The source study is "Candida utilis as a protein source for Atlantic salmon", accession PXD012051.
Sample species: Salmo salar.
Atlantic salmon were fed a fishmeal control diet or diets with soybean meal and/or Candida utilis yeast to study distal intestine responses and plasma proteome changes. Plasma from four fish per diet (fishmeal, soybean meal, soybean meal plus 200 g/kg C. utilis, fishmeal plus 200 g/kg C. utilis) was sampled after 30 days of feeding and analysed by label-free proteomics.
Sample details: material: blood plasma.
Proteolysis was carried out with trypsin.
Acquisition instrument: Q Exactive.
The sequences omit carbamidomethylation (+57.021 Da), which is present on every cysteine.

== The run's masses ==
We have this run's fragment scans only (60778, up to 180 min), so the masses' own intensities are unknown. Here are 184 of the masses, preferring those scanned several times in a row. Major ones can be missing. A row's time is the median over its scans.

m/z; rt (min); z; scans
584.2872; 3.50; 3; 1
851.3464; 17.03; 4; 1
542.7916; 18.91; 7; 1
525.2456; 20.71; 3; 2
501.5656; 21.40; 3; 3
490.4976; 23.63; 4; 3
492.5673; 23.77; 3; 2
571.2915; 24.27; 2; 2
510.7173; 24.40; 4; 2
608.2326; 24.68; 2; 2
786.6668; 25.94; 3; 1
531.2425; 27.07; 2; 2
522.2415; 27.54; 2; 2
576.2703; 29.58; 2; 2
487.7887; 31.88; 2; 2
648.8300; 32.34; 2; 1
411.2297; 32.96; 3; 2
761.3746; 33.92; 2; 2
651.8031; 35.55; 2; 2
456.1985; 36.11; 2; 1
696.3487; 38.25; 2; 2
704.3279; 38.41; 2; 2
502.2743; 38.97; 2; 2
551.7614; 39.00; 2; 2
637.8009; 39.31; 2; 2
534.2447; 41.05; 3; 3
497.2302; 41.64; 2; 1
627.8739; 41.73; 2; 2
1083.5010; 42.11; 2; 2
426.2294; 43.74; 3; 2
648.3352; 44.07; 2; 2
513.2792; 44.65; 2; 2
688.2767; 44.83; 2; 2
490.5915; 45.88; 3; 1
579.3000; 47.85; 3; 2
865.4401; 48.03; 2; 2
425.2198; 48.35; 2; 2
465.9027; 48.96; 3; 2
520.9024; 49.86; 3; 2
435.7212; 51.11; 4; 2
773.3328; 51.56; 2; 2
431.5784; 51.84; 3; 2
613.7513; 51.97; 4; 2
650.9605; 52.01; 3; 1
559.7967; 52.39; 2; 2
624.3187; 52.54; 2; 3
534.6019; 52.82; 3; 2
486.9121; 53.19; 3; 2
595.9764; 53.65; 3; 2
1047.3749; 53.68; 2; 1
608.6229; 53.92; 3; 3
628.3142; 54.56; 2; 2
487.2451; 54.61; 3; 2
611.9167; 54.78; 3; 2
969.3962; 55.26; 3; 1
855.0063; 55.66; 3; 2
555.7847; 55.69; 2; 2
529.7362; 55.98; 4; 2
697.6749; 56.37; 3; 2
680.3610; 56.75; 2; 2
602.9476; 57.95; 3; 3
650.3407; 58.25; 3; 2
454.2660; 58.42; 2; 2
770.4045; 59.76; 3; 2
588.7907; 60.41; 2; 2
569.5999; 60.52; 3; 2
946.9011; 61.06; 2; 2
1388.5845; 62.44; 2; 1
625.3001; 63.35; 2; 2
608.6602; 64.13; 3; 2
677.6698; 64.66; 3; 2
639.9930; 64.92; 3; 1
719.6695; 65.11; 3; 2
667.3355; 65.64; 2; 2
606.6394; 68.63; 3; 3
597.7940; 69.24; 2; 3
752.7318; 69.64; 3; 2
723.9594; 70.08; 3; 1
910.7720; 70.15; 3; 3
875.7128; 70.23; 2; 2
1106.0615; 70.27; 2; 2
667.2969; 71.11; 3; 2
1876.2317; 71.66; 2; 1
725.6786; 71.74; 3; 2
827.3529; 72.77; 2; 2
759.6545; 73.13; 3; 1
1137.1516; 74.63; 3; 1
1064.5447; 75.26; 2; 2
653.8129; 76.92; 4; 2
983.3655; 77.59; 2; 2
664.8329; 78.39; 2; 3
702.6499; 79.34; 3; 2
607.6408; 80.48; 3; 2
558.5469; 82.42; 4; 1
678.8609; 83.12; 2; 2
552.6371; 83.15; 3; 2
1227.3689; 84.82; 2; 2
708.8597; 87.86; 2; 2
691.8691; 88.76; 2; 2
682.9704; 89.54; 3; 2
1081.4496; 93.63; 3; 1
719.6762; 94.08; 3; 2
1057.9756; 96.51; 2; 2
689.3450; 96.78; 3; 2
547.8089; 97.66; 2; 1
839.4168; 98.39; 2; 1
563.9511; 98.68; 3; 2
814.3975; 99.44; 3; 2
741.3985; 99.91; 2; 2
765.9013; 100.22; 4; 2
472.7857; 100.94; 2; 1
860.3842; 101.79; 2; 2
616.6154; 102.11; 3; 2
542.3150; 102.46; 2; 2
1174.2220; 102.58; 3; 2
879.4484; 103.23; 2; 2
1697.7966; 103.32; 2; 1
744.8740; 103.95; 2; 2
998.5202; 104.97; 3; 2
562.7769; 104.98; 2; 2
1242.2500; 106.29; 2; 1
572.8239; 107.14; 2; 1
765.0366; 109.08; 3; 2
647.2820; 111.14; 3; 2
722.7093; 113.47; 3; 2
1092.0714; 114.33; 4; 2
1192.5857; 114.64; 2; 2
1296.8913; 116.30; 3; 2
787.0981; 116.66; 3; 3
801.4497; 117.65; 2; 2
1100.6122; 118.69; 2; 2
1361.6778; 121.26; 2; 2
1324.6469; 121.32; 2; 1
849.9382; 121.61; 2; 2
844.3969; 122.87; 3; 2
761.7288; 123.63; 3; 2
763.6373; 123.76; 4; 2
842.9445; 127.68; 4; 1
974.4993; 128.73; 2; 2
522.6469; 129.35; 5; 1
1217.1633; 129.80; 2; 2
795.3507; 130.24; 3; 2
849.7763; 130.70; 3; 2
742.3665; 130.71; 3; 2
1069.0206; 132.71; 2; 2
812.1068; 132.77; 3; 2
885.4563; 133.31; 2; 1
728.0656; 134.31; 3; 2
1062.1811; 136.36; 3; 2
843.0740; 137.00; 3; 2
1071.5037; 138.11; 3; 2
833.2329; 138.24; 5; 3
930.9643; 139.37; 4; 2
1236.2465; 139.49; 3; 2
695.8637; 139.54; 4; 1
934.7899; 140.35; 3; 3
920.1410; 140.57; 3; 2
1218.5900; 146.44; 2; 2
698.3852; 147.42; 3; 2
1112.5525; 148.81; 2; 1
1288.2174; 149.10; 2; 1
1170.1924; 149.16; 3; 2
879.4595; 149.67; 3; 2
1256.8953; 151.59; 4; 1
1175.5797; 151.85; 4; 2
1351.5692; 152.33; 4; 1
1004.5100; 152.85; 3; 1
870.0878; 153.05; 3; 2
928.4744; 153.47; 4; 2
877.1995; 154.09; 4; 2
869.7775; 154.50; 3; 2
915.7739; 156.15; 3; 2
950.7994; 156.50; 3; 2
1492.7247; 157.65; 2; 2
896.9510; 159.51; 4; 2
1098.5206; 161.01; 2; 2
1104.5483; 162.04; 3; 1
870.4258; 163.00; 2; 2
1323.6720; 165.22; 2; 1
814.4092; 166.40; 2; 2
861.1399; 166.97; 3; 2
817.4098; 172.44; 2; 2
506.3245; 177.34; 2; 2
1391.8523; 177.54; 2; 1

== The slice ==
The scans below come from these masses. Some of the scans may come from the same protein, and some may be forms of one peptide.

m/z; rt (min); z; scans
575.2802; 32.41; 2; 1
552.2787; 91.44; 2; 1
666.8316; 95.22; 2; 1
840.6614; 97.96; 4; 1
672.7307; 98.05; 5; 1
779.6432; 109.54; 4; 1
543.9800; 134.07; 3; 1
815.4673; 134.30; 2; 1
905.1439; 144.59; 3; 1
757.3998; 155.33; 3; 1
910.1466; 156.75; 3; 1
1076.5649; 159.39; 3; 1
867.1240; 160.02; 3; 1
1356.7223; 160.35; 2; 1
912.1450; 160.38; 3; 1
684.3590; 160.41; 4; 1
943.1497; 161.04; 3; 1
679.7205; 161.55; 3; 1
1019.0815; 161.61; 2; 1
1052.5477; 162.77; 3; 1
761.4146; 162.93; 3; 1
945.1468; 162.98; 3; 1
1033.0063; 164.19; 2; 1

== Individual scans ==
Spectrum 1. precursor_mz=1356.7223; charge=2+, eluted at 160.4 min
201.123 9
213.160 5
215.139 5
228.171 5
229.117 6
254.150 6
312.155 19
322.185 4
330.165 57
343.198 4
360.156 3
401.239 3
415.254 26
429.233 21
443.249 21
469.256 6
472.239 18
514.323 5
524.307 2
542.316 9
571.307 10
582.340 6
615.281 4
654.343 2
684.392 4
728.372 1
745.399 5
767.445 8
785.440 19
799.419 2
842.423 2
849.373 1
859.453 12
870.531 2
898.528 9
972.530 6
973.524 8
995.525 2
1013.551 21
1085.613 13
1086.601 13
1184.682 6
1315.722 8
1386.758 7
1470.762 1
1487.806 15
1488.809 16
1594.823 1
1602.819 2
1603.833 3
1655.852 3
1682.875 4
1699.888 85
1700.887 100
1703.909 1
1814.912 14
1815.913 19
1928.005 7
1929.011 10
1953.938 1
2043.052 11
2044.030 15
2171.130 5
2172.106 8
Peak identities: 1700.887 = y14 iso1; 1699.888 = y14; 330.165 = b3; 415.254 = a4; 429.233 = internal TDIV; 1013.551 = b9; 443.249 = b4; 1815.913 = y15 iso1; 785.440 = b7; 312.155 = b3-18; 472.239 = internal KDLD; 1488.809 = y12 iso1; 1487.806 = y12; 1814.912 = y15; 1085.613 = y8; 859.453 = y6; 1929.011 = y16 iso1; 201.123 = internal DI-28; 898.528 = b8; 542.316 = b5; 1315.722 = y10; 1386.758 = y11; 1928.005 = y16; 469.256 = y3; 1184.682 = y9; 972.530 = y7; 582.340 = y4; 229.117 = internal DI; 228.171 = internal VK; 745.399 = y5; 215.139 = b2; 2171.130 = y18; 514.323 = a5; 213.160 = internal IV; 322.185 = y2; 1682.875 = y14-17; 615.281 = internal PDTAMV; 343.198 = internal VKD; 842.423 = y6-17; 870.531 = a8; 524.307 = b5-18; 728.372 = y5-17
Leading candidate: ITDIVKDLDPDTAMVLINYIFFR, probability 99%

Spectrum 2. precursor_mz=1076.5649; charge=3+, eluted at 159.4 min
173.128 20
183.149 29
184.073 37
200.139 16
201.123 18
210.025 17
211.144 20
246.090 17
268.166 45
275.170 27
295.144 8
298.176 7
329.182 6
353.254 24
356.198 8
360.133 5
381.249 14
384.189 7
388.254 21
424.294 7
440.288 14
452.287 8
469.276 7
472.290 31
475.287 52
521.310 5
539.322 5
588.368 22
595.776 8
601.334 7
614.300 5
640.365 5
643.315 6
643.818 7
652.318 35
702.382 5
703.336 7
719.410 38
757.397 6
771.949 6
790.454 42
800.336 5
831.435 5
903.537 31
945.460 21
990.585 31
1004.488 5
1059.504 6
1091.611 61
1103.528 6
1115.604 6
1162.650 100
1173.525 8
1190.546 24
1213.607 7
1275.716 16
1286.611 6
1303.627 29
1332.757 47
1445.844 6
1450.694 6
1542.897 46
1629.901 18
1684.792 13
Peak identities: 1162.650 = y12; 1091.611 = y11; 475.287 = y5; 1332.757 = y14; 1542.897 = y16; 268.166 = internal PLG; 790.454 = y8; 719.410 = y7; 652.318 = b12(2+); 903.537 = y9; 183.149 = internal PL-28; 1303.627 = b12; 275.170 = y3; 1190.546 = b11; 588.368 = y6; 945.460 = b9; 388.254 = y4; 211.144 = internal PL; 173.128 = a2; 201.123 = b2; 1629.901 = y17; 246.090 = internal NM; 1275.716 = y13; 200.139 = y2-18; 381.249 = internal PLGI; 1684.792 = b15; 452.287 = internal PLGIA; 295.144 = internal FF; 595.776 = b11(2+); 1173.525 = b11-17; 643.818 = b12-18(2+) iso1; 298.176 = internal SPL; 469.276 = b5-18; 601.334 = b6; 1286.611 = b12-17; 643.315 = b12-18(2+); 1445.844 = y15; 329.182 = internal SLGA; 1450.694 = b13; 771.949 = y16(2+); 360.133 = internal NMN; 702.382 = b7
Leading candidate: SLSKANTENMNIFFSPLGIATSLAMLSLGAK via the M+1 peak, probability 99%

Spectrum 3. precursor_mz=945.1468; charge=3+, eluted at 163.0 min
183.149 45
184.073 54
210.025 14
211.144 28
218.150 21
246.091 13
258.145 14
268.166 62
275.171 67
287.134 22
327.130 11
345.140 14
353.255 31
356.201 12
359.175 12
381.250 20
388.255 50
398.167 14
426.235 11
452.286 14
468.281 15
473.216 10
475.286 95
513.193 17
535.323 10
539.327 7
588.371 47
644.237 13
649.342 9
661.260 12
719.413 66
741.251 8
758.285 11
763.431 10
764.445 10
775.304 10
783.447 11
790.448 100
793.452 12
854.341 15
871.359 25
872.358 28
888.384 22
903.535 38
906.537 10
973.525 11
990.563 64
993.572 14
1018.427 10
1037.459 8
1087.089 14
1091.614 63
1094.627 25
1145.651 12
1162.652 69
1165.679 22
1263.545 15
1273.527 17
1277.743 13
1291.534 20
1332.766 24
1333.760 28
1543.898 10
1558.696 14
Peak identities: -
Leading candidate: unassigned

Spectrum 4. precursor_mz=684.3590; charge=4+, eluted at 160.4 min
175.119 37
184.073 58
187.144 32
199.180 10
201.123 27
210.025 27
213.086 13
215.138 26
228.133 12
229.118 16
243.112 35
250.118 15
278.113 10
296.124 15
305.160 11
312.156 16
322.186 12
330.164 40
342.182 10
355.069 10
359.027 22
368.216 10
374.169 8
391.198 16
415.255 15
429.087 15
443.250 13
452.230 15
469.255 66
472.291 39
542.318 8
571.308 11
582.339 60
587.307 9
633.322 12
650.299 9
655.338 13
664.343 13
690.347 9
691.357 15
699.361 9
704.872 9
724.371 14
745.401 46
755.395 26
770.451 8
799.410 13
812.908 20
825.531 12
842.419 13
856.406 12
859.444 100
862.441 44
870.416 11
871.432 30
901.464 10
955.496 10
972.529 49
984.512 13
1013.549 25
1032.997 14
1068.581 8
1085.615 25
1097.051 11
Peak identities: -
Leading candidate: none found

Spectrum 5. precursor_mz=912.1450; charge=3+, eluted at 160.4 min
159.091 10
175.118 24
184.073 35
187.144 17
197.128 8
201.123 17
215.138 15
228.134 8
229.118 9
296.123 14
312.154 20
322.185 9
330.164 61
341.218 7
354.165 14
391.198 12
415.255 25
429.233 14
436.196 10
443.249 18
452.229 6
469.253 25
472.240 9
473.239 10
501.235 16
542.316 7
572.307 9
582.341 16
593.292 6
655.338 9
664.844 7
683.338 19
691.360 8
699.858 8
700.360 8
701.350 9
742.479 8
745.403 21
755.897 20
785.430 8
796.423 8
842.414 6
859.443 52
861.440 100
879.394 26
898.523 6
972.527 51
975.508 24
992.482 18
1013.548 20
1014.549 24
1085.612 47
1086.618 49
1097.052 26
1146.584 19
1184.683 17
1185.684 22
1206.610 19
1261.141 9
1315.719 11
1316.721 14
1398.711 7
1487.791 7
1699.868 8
Compared with scan 1, this peptide measures about 21.98 Da heavier. Recurring here: that scan's y4, y5, y6, y7, y8, y9, y10 and y12.
Peak identities: 861.440 = y14(2+); 330.164 = b3; 859.443 = y6; 972.527 = y7; 1086.618 = y8 iso1; 1085.612 = y8; 1097.052 = y18(2+); 469.253 = y3; 415.255 = a4; 1014.549 = b9 iso1; 175.118 = y1; 1185.684 = y9 iso1; 745.403 = y5; 312.154 = b3-18; 1013.548 = b9; 1146.584 = y19(2+); 443.249 = b4; 1184.683 = y9; 187.144 = a2; 201.123 = internal DI-28; 582.341 = y4; 215.138 = b2; 1316.721 = y10 iso1; 429.233 = internal TDIV; 391.198 = internal INY; 1315.719 = y10; 701.350 = b13-18(2+); 472.240 = internal KDLD; 322.185 = y2; 229.118 = internal DI; 197.128 = b2-18; 785.430 = b7; 228.134 = internal IN; 542.316 = b5; 1487.791 = y12; 341.218 = internal LIN; 842.414 = y6-17; 452.229 = y3-17; 898.523 = b8
Leading candidate: ITDIVKDLDPDTAMVLINYIFFR with a sodium ion in place of a proton (+21.982 Da); the site is not settled, probability 90%

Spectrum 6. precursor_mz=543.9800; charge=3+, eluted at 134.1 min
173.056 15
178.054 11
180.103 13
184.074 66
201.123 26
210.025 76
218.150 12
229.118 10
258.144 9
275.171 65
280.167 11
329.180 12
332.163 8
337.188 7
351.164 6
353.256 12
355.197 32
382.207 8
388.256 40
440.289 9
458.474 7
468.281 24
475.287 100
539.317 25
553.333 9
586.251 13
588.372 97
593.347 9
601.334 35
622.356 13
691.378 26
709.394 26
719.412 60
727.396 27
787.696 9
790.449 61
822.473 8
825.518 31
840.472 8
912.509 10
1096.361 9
Peak identities: 475.287 = y5; 588.372 = y6; 275.171 = y3; 790.449 = y8; 719.412 = y7; 388.256 = y4; 355.197 = b4; 727.396 = b8; 709.394 = b8-18; 201.123 = y2-17; 539.317 = b6; 468.281 = b5; 622.356 = b7-18; 218.150 = y2; 329.180 = internal SLGA; 280.167 = b3-18; 258.144 = y3-17; 440.289 = a5; 553.333 = internal PLGIAT; 822.473 = b9-18; 332.163 = internal MLS; 337.188 = b4-18
Leading candidate: SPLGIATSLAMLSLGAK, probability 99%

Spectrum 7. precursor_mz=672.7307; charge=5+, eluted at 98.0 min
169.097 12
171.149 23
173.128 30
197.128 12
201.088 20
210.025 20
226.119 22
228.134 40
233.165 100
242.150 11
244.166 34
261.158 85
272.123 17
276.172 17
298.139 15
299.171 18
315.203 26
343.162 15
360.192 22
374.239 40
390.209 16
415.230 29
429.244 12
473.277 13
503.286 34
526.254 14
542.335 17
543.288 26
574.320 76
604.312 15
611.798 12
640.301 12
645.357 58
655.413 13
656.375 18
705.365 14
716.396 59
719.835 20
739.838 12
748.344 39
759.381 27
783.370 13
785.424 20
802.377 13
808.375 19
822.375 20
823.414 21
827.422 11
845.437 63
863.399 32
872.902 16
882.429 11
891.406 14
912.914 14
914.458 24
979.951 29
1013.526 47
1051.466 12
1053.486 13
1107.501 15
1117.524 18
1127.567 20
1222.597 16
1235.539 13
Peak identities: 233.165 = a2; 261.158 = b2; 574.320 = y5; 845.437 = y8; 716.396 = y7; 645.357 = y6; 1013.526 = y10; 228.134 = internal IN; 374.239 = y3; 748.344 = b13(2+); 503.286 = y4; 863.399 = b15-18(2+); 759.381 = y14(2+); 823.414 = b7-18; 1127.567 = y11; 719.835 = b12(2+); 201.088 = internal AE; 276.172 = internal FK; 272.123 = internal AEA; 390.209 = b3; 1222.597 = b10; 343.162 = internal AEAA; 298.139 = internal PAE; 611.798 = b10(2+); 739.838 = b13-17(2+); 169.097 = internal PA; 827.422 = y8-18
Leading candidate: FLEDAKHFYASEGFTVDFKNPAEAAAEINK, probability 90%

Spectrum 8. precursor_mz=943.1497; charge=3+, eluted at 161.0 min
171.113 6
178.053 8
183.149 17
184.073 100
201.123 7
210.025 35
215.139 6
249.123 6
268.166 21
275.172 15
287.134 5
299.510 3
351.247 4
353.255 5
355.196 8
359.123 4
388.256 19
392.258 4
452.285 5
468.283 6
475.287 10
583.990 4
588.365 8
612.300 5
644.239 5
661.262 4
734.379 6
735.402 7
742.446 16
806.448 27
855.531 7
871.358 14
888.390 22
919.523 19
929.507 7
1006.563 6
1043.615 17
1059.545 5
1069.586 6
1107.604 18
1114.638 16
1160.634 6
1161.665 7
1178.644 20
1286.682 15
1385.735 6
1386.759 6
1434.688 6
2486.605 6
Relative to scan 6, this peptide measures about 1197.51 Da heavier. Shared peaks include scan 6's y3, y4, y5 and y6.
Peak identities: 806.448 = y8; 888.390 = b8; 268.166 = internal PLG; 1178.644 = y12; 919.523 = y9; 388.256 = y4; 1107.604 = y11; 1043.615 = y11-64; 742.446 = y8-64; 275.172 = y3; 871.358 = b8-17; 475.287 = y5; 588.365 = y6; 355.196 = internal SPLG; 855.531 = y9-64; 735.402 = y7; 201.123 = y2-17; 1006.563 = y10; 1160.634 = y12-18; 644.239 = b6-17; 452.285 = internal PLGIA; 287.134 = b3; 661.262 = b6
Leading candidate: ANTENMNIFFSPLGIATSLAM[Oxidation]LSLGAK, probability 99%

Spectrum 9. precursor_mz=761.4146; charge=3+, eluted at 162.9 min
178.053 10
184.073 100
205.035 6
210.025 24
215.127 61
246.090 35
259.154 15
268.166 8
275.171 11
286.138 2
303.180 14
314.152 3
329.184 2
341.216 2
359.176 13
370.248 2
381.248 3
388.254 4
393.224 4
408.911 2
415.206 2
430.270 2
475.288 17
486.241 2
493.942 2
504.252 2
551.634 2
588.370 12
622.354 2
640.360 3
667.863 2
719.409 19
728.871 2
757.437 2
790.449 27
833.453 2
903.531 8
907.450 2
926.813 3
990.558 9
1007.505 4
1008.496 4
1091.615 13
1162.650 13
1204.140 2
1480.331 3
Against scan 6, the neutral mass is about 652.30 Da heavier. The peaks in common include that scan's y3, y4, y5, y6, y7 and y8. Shifted by that mass: that scan's b4 to 1007.505 (b9 here).
Peak identities: 246.090 = b2; 790.449 = y8; 719.409 = y7; 475.288 = y5; 359.176 = b3; 1162.650 = y12; 1091.615 = y11; 588.370 = y6; 275.171 = y3; 990.558 = y10; 268.166 = internal PLG; 903.531 = y9; 388.254 = y4; 1007.505 = b9; 381.248 = internal PLGI; 329.184 = internal SLGA
Leading candidate: MNIFFSPLGIATSLAMLSLGAK, probability 99%

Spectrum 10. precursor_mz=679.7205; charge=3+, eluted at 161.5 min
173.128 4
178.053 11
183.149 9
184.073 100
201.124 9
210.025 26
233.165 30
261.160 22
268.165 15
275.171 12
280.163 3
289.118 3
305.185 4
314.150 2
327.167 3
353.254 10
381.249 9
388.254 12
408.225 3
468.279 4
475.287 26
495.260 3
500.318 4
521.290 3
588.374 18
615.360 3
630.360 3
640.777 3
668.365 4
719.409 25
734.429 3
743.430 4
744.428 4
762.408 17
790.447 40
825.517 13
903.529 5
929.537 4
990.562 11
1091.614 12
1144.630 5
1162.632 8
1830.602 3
Relative to scan 9, this peptide measures about 245.08 Da lighter. Shared peaks include that scan's y4, y5, y6, y7, y8, y9, y10 and y11. Shifted by that mass: scan 9's b9 to 762.408 (b7 here).
Peak identities: 790.447 = y8; 233.165 = a2; 475.287 = y5; 719.409 = y7; 261.160 = b2; 588.374 = y6; 762.408 = b7; 268.165 = internal PLG; 388.254 = y4; 275.171 = y3; 1091.614 = y11; 990.562 = y10; 381.249 = internal PLGI; 201.124 = y2-17; 903.529 = y9; 1144.630 = y12-18; 495.260 = b4; 408.225 = b3
Leading candidate: IFFSPLGIATSLAMLSLGAK, probability 99%

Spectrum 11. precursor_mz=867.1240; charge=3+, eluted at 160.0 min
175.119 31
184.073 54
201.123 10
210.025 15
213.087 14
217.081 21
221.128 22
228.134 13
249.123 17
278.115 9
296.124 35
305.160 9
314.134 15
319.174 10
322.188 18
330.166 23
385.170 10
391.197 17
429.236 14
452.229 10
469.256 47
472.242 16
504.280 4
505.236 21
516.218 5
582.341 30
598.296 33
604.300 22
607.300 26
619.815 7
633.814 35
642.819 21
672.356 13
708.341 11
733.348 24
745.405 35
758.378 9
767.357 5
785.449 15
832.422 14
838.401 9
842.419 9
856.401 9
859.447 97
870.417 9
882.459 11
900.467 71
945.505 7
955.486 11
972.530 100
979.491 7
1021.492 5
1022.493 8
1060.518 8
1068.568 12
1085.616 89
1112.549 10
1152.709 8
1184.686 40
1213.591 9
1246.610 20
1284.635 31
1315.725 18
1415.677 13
Against scan 1, the neutral mass is about 113.08 Da lighter. Recurring here: scan 1's y3, y4, y5, y6, y7, y8, y9 and y10. Moved by the same mass: scan 1's b3 to 217.081 (b2 here), b4 to 330.166 (b3 here), b5 to 429.236 (b4 here), b7 to 672.356 (b6 here), b8 to 785.449 (b7 here).
Peak identities: 972.530 = y7; 859.447 = y6; 1085.616 = y8; 900.467 = b8; 469.256 = y3; 1184.686 = y9; 633.814 = b12-18(2+); 745.405 = y5; 296.124 = internal PDT-18; 598.296 = b11-18(2+); 1284.635 = b12; 175.119 = y1; 582.341 = y4; 607.300 = b11(2+); 330.166 = b3; 217.081 = b2; 642.819 = b12(2+); 322.188 = y2; 1315.725 = y10; 391.197 = internal INY; 472.242 = internal KDLD; 785.449 = b7; 314.134 = internal PDT; 429.236 = b4; 213.087 = internal DP; 672.356 = b6; 228.134 = internal IN; 1415.677 = b13; 708.341 = b13(2+); 882.459 = b8-18; 452.229 = y3-17; 1112.549 = b10; 385.170 = internal PDTA; 1213.591 = b11; 842.419 = y6-17; 305.160 = y2-17; 278.115 = internal NY; 504.280 = internal LINY
Leading candidate: TDIVKDLDPDTAMVLINYIFFR, probability 99%

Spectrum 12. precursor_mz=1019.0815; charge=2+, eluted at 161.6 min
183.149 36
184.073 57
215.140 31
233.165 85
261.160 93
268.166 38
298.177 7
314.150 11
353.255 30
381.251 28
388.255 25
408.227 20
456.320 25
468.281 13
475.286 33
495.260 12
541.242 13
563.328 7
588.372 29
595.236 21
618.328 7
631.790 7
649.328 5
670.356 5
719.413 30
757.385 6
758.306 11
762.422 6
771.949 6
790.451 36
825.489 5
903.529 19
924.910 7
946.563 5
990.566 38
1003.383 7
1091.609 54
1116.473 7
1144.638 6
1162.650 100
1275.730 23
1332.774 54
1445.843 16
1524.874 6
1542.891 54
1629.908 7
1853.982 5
Same neutral mass as scan 10, at another charge and at about the same time. The peaks in common include scan 10's y4, y5, y6, y7, y8, y9, y10 and y11.
Peak identities: 1162.650 = y12; 261.160 = b2; 233.165 = a2; 1091.609 = y11; 1332.774 = y14; 1542.891 = y16; 268.166 = internal PLG; 990.566 = y10; 790.451 = y8; 475.286 = y5; 719.413 = y7; 588.372 = y6; 381.251 = internal PLGI; 388.255 = y4; 1275.730 = y13; 408.227 = b3; 903.529 = y9; 1445.843 = y15; 495.260 = b4; 1629.908 = y17; 298.177 = internal SPL; 762.422 = b7; 1144.638 = y12-18; 771.949 = y16(2+); 1524.874 = y16-18
Leading candidate: IFFSPLGIATSLAMLSLGAK, probability 99%

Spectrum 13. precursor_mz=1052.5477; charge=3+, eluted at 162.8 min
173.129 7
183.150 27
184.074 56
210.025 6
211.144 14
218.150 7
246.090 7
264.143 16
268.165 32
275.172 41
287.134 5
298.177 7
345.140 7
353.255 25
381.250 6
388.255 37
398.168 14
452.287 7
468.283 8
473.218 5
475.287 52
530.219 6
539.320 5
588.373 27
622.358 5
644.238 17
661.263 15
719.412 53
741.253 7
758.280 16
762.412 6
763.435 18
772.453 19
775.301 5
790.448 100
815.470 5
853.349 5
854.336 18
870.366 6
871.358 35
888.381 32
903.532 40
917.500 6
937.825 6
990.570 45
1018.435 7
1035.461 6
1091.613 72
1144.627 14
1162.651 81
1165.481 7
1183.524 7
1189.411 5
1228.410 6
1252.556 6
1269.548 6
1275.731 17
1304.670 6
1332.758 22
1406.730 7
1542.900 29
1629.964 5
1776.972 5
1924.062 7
Relative to scan 8, the neutral mass is about 328.19 Da heavier. Recurring here: scan 8's y3, y4, y5 and y6.
Peak identities: 790.448 = y8; 1162.651 = y12; 1091.613 = y11; 719.412 = y7; 475.287 = y5; 990.570 = y10; 275.172 = y3; 903.532 = y9; 388.255 = y4; 268.165 = internal PLG; 1542.900 = y16; 588.373 = y6; 183.150 = internal PL-28; 1332.758 = y14; 763.435 = y16-17(2+); 1275.731 = y13; 211.144 = internal PL; 218.150 = y2; 1924.062 = y19; 345.140 = internal NTE; 452.287 = internal PLGIA; 173.129 = a2; 298.177 = internal SPL; 381.250 = internal PLGI; 287.134 = internal ANT; 815.470 = y17(2+)
Leading candidate: LSKANTENM[Oxidation]NIFFSPLGIATSLAMLSLGAK, probability 99%

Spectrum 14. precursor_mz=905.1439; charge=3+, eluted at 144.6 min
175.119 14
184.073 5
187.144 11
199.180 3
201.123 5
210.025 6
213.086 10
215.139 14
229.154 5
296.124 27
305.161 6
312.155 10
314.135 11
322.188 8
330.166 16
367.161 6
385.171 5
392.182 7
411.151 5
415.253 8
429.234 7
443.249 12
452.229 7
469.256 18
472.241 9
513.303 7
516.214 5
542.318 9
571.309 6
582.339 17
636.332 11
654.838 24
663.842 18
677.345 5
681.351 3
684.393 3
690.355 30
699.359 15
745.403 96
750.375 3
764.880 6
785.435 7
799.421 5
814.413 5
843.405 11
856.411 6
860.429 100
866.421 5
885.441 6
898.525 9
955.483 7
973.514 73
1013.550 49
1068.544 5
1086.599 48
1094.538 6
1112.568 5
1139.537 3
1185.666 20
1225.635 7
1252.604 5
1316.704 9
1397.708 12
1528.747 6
Compared with scan 1, the neutral mass is about 0.98 Da heavier. Recurring here: that scan's b5, b7, b8, b9, y2, y3, y4 and y5. Moved by the same mass: that scan's y6 to 860.429, y7 to 973.514, y8 to 1086.599, y9 to 1185.666, y10 to 1316.704.
Peak identities: 860.429 = y6; 745.403 = y5; 973.514 = y7; 1013.550 = b9; 1086.599 = y8; 690.355 = b13-18(2+); 296.124 = internal PDT-18; 654.838 = b12-18(2+); 1185.666 = y9; 469.256 = y3; 663.842 = b12(2+); 582.339 = y4; 330.166 = b3; 699.359 = b13(2+); 215.139 = b2; 175.119 = y1; 1397.708 = b13; 443.249 = b4; 187.144 = a2; 314.135 = internal PDT; 843.405 = y6-17; 213.086 = internal DP; 312.155 = b3-18; 472.241 = internal KDLD; 898.525 = b8; 1316.704 = y10; 542.318 = b5; 322.188 = y2; 415.253 = a4; 392.182 = internal IN[Deamidated]Y; 452.229 = y3-17; 429.234 = internal TDIV; 1225.635 = b11; 785.435 = b7; 1528.747 = b14; 305.161 = y2-17; 764.880 = b14(2+); 814.413 = b15(2+); 385.171 = internal PDTA; 516.214 = internal PDTAM
Leading candidate: ITDIVKDLDPDTAMVLIN[Deamidated]YIFFR, probability 99%

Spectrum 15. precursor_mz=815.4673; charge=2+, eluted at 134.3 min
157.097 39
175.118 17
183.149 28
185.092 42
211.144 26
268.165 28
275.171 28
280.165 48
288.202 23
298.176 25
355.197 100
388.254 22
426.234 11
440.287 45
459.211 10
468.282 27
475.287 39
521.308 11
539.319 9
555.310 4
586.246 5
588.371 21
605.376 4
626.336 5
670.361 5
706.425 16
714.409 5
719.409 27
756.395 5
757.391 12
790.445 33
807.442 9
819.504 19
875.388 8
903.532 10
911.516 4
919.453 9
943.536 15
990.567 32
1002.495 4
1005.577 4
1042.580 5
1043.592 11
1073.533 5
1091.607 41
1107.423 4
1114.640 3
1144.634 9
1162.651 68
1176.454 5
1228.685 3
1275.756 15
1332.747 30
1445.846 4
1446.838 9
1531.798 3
The same neutral mass as scan 6, at another charge and at about the same time. Recurring here: that scan's b5, b6, y3, y4, y5, y6, y7 and y8.
Peak identities: 355.197 = b4; 1162.651 = y12; 280.165 = b3-18; 440.287 = a5; 185.092 = b2; 1091.607 = y11; 475.287 = y5; 157.097 = a2; 790.445 = y8; 990.567 = y10; 1332.747 = y14; 275.171 = y3; 183.149 = internal PL-28; 268.165 = internal PLG; 719.409 = y7; 468.282 = b5; 211.144 = internal PL; 298.176 = b3; 388.254 = y4; 588.371 = y6; 521.308 = b6-18; 903.532 = y9; 1144.634 = y12-18; 539.319 = b6; 714.409 = y15-18(2+); 1445.846 = y15; 911.516 = b10
Leading candidate: SPLGIATSLAMLSLGAK, probability 99%

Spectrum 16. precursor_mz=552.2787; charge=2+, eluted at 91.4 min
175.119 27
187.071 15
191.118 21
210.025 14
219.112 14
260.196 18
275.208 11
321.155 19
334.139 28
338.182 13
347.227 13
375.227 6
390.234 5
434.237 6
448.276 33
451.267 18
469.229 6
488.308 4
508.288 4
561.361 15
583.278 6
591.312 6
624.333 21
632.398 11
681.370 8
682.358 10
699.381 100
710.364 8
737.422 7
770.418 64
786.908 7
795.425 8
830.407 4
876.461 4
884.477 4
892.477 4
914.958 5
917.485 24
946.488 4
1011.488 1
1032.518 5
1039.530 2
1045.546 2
Peak identities: 699.381 = y5; 770.418 = y6; 334.139 = b3; 175.119 = y1; 917.485 = y7; 191.118 = internal FA-28; 321.155 = y2-17; 451.267 = y3; 187.071 = b2; 219.112 = internal FA; 338.182 = y2; 682.358 = y5-17; 681.370 = y5-18; 434.237 = y3-17; 1032.518 = y8
Leading candidate: ADFAFTLYR, probability 99%

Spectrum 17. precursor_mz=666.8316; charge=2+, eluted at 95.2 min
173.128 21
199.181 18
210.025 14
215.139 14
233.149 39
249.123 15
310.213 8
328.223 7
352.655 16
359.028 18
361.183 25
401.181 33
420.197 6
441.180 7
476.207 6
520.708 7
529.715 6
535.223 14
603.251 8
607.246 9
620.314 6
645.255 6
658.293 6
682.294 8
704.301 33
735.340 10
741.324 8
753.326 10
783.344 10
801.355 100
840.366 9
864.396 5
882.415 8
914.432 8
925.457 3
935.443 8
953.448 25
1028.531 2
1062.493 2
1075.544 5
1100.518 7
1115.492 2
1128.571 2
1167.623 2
Peak identities: 233.149 = y2; 953.448 = b9; 173.128 = a2; 535.223 = internal PHNAD; 215.139 = y2-18; 735.340 = b7; 682.294 = internal PHNADF; 935.443 = b9-18; 882.415 = b8; 1100.518 = b10; 620.314 = b6; 420.197 = internal PHNA; 864.396 = b8-18; 925.457 = a9
Leading candidate: LSPHNADFAFTL, probability 90%

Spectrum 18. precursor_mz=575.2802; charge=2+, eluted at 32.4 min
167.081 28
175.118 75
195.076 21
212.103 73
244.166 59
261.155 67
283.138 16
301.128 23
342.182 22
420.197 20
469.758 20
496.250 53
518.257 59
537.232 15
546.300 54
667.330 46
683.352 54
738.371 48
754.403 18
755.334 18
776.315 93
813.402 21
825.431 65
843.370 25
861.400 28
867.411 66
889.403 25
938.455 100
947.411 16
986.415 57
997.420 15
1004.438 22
Peak identities: 938.455 = y9; 776.315 = b8; 212.103 = b2; 261.155 = y2; 867.411 = y8; 518.257 = y10(2+); 986.415 = b10-17; 738.371 = y7; 667.330 = y6; 861.400 = a9; 889.403 = b9; 195.076 = b2-17; 283.138 = b3; 537.232 = b6-17
Leading candidate: NPAEAAAEINK, carrying a sodium ion in place of a proton (+21.982 Da) at an undetermined site, probability 90%

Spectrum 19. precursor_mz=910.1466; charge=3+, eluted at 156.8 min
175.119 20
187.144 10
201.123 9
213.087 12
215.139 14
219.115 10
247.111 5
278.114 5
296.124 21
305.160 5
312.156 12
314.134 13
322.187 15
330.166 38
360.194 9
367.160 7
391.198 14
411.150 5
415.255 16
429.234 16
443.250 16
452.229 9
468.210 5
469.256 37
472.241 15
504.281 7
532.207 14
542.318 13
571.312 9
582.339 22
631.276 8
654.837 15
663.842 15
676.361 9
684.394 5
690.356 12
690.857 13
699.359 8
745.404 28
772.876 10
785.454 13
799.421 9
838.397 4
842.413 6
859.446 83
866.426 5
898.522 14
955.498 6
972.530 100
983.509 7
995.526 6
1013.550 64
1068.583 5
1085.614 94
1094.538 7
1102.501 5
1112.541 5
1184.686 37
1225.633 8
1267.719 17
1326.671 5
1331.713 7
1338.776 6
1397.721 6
Against scan 1, the neutral mass is about 15.99 Da heavier. The peaks in common include scan 1's y2, y3, y4, y5, y6, y7, y8 and y9. Moved by the same mass: that scan's y10 to 1331.713.
Peak identities: 972.530 = y7; 1085.614 = y8; 859.446 = y6; 1013.550 = b9; 330.166 = b3; 469.256 = y3; 1184.686 = y9; 745.404 = y5; 582.339 = y4; 296.124 = internal PDT-18; 175.119 = y1; 1267.719 = y10-64; 443.250 = b4; 429.234 = internal TDIV; 415.255 = a4; 663.842 = b12(2+); 472.241 = internal KDLD; 654.837 = b12-18(2+); 322.187 = y2; 898.522 = b8; 391.198 = internal INY; 532.207 = internal PDTAM[Oxidation]; 215.139 = b2; 314.134 = internal PDT; 690.857 = b13-18(2+) iso1; 542.318 = b5; 213.087 = internal DP; 312.156 = b3-18; 690.356 = b13-18(2+); 772.876 = b14(2+); 219.115 = internal M[Oxidation]V-28; 187.144 = a2; 360.194 = internal M[Oxidation]VL; 452.229 = y3-17; 699.359 = b13(2+); 631.276 = internal PDTAM[Oxidation]V; 1225.633 = b11; 1331.713 = y10; 504.281 = internal LINY; 983.509 = b18-18(2+); 842.413 = y6-17; 955.498 = y7-17; 1397.721 = b13; 305.160 = y2-17; 1326.671 = b12; 278.114 = internal NY; 247.111 = internal M[Oxidation]V; 1068.583 = y8-17
Leading candidate: ITDIVKDLDPDTAM[Oxidation]VLINYIFFR, probability 99%

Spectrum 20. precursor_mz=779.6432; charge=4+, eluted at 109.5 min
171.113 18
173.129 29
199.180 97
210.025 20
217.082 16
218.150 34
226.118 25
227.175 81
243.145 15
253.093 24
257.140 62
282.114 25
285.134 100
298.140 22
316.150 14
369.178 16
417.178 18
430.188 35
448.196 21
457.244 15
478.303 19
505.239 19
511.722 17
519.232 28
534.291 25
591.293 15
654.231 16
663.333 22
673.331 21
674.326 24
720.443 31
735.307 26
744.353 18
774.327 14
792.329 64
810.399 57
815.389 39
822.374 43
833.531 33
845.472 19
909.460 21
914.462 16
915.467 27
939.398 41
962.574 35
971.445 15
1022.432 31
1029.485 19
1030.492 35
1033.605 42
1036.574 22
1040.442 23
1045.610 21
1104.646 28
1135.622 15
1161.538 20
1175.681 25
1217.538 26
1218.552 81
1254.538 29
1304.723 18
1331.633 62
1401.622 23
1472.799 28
Peak identities: 285.134 = b2; 792.329 = b7; 257.140 = a2; 822.374 = b14(2+); 1033.605 = y9; 939.398 = b8; 962.574 = y8; 430.188 = b3-18; 218.150 = y2; 833.531 = y7; 1022.432 = b9-18; 720.443 = y6; 1254.538 = b11; 1472.799 = y14; 1104.646 = y10; 519.232 = b4; 735.307 = b6; 1175.681 = y11; 1040.442 = b9; 1401.622 = b12; 298.140 = internal PAE; 448.196 = b3; 478.303 = y4; 505.239 = internal DFKN; 1304.723 = y12; 511.722 = b9-18(2+); 369.178 = internal PAEA; 217.082 = internal SE; 243.145 = internal KN; 774.327 = b7-18; 316.150 = internal TVD
Leading candidate: HFYASEGFTVDFKNPAEAAAEINKFIAK, probability 99%

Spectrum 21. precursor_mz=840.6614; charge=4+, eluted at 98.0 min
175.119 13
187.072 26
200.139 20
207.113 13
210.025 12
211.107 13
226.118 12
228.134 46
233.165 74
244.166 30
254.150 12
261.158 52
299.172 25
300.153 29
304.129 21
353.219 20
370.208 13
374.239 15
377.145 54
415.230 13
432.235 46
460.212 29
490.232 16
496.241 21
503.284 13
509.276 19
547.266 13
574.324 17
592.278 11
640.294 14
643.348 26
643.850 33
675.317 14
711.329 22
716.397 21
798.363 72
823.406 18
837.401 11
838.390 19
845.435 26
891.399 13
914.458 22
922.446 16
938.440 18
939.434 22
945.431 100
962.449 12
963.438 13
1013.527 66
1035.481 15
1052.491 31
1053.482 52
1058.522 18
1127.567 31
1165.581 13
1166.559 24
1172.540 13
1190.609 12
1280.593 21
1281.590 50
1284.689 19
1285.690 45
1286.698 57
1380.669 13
Same neutral mass as scan 7, in a different charge state and at about the same time. Shared peaks include scan 7's b2, y3, y4, y5, y7, y8, y10 and y11.
Peak identities: 233.165 = a2; 1013.527 = y10; 261.158 = b2; 1127.567 = y11; 845.435 = y8; 711.329 = b12-17(2+); 716.397 = y7; 823.406 = b7-18; 574.324 = y5; 374.239 = y3; 503.284 = y4
Leading candidate: FLEDAKHFYASEGFTVDFKNPAEAAAEINK, probability 90%

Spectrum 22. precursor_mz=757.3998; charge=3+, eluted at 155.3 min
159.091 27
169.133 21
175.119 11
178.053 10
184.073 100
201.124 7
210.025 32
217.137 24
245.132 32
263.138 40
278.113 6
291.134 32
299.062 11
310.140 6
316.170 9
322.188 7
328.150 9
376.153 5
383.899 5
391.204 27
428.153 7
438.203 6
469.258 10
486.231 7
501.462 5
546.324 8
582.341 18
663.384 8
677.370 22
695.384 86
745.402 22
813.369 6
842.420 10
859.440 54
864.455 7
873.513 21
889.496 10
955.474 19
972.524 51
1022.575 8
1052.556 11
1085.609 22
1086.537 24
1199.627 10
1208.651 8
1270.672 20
Compared with scan 11, this peptide measures about 329.17 Da lighter. Recurring here: that scan's y1, y2, y3, y4, y5, y6, y7 and y8. Shifted by that mass: that scan's b12 to 955.474 (b9 here).
Peak identities: 859.440 = y6; 972.524 = y7; 745.402 = y5; 1085.609 = y8; 955.474 = b9; 582.341 = y4; 175.119 = y1; 469.258 = y3; 842.420 = y6-17; 322.188 = y2
Leading candidate: VKDLDPDTAMVLINYIFFR, probability 99%

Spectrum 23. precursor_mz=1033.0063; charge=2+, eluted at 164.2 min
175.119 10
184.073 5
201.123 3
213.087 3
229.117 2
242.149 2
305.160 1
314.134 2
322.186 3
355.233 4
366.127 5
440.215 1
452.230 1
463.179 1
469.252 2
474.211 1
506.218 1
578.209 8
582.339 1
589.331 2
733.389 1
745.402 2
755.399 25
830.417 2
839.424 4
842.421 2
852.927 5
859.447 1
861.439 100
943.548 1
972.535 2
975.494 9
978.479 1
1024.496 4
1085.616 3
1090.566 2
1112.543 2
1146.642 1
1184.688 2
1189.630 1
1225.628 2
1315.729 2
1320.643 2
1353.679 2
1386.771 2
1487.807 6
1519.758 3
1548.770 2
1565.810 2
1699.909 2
Against scan 5, this peptide measures about 669.42 Da lighter. The peaks in common include scan 5's y4, y5, y6, y7, y8, y9, y10 and y12.
Peak identities: 175.119 = y1; 975.494 = y16(2+); 578.209 = b5; 1487.807 = y12; 366.127 = b3; 1024.496 = parent-17(2+); 201.123 = a2; 1085.616 = y8; 322.186 = y2; 314.134 = internal PDT; 972.535 = y7; 1315.729 = y10; 1699.909 = y14; 469.252 = y3; 842.421 = y6-17; 229.117 = b2; 1386.771 = y11; 1184.688 = y9; 745.402 = y5; 452.230 = y3-17; 305.160 = y2-17; 859.447 = y6; 582.339 = y4; 463.179 = b4
Leading candidate: DLDPDTAMVLINYIFFR and a sodium ion in place of a proton (+21.982 Da), position not fixed by the fragments, probability 90%

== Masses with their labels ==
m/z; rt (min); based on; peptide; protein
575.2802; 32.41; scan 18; NPAEAAAEINK plus a sodium ion in place of a proton (+21.982 Da), site not determined; Alpha-1-antitrypsin homolog (A0A1S3SAE4)
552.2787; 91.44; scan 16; ADFAFTLYR; Alpha-1-antitrypsin homolog (A0A1S3SAE4)
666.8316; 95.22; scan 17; LSPHNADFAFTL; Alpha-1-antitrypsin homolog (A0A1S3SAE4)
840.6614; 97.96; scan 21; FLEDAKHFYASEGFTVDFKNPAEAAAEINK; Alpha-1-antitrypsin homolog (A0A1S3SAE4)
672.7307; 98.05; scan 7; FLEDAKHFYASEGFTVDFKNPAEAAAEINK; Alpha-1-antitrypsin homolog (A0A1S3SAE4)
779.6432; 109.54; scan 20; HFYASEGFTVDFKNPAEAAAEINKFIAK; Alpha-1-antitrypsin homolog (A0A1S3SAE4)
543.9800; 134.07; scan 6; SPLGIATSLAMLSLGAK; Alpha-1-antitrypsin homolog (A0A1S3SAE4)
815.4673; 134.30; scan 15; SPLGIATSLAMLSLGAK; Alpha-1-antitrypsin homolog (A0A1S3SAE4)
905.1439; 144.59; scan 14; ITDIVKDLDPDTAMVLIN[Deamidated]YIFFR; Alpha-1-antitrypsin homolog (A0A1S3SAE4)
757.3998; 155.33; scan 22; VKDLDPDTAMVLINYIFFR; Alpha-1-antitrypsin homolog (A0A1S3SAE4)
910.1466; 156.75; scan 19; ITDIVKDLDPDTAM[Oxidation]VLINYIFFR; Alpha-1-antitrypsin homolog (A0A1S3SAE4)
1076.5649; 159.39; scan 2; SLSKANTENMNIFFSPLGIATSLAMLSLGAK via the M+1 peak; Alpha-1-antitrypsin homolog (A0A1S3SAE4)
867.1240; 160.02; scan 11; TDIVKDLDPDTAMVLINYIFFR; Alpha-1-antitrypsin homolog (A0A1S3SAE4)
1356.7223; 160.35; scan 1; ITDIVKDLDPDTAMVLINYIFFR; Alpha-1-antitrypsin homolog (A0A1S3SAE4)
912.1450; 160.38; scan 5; ITDIVKDLDPDTAMVLINYIFFR + a sodium ion in place of a proton (+21.982 Da) (site open); Alpha-1-antitrypsin homolog (A0A1S3SAE4)
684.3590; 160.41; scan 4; not assigned; -
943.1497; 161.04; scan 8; ANTENMNIFFSPLGIATSLAM[Oxidation]LSLGAK; Alpha-1-antitrypsin homolog (A0A1S3SAE4)
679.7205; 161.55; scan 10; IFFSPLGIATSLAMLSLGAK; Alpha-1-antitrypsin homolog (A0A1S3SAE4)
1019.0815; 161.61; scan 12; IFFSPLGIATSLAMLSLGAK; Alpha-1-antitrypsin homolog (A0A1S3SAE4)
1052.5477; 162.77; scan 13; LSKANTENM[Oxidation]NIFFSPLGIATSLAMLSLGAK; Alpha-1-antitrypsin homolog (A0A1S3SAE4)
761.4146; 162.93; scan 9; MNIFFSPLGIATSLAMLSLGAK; Alpha-1-antitrypsin homolog (A0A1S3SAE4)
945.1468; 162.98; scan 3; not assigned; -
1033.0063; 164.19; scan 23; DLDPDTAMVLINYIFFR, carrying a sodium ion in place of a proton (+21.982 Da) at an undetermined site; Alpha-1-antitrypsin homolog (A0A1S3SAE4)

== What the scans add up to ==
- Scans 1, 2, 5, 6, 7, 8, 9, 10, 11, 12, 13, 14, 15, 16, 17, 18, 19, 20, 21, 22 and 23: 15 peptides of Alpha-1-antitrypsin homolog (LOC106608112, A0A1S3SAE4). These scans cover residues 59-103, 162-195 and 201-223 of its 426 residues.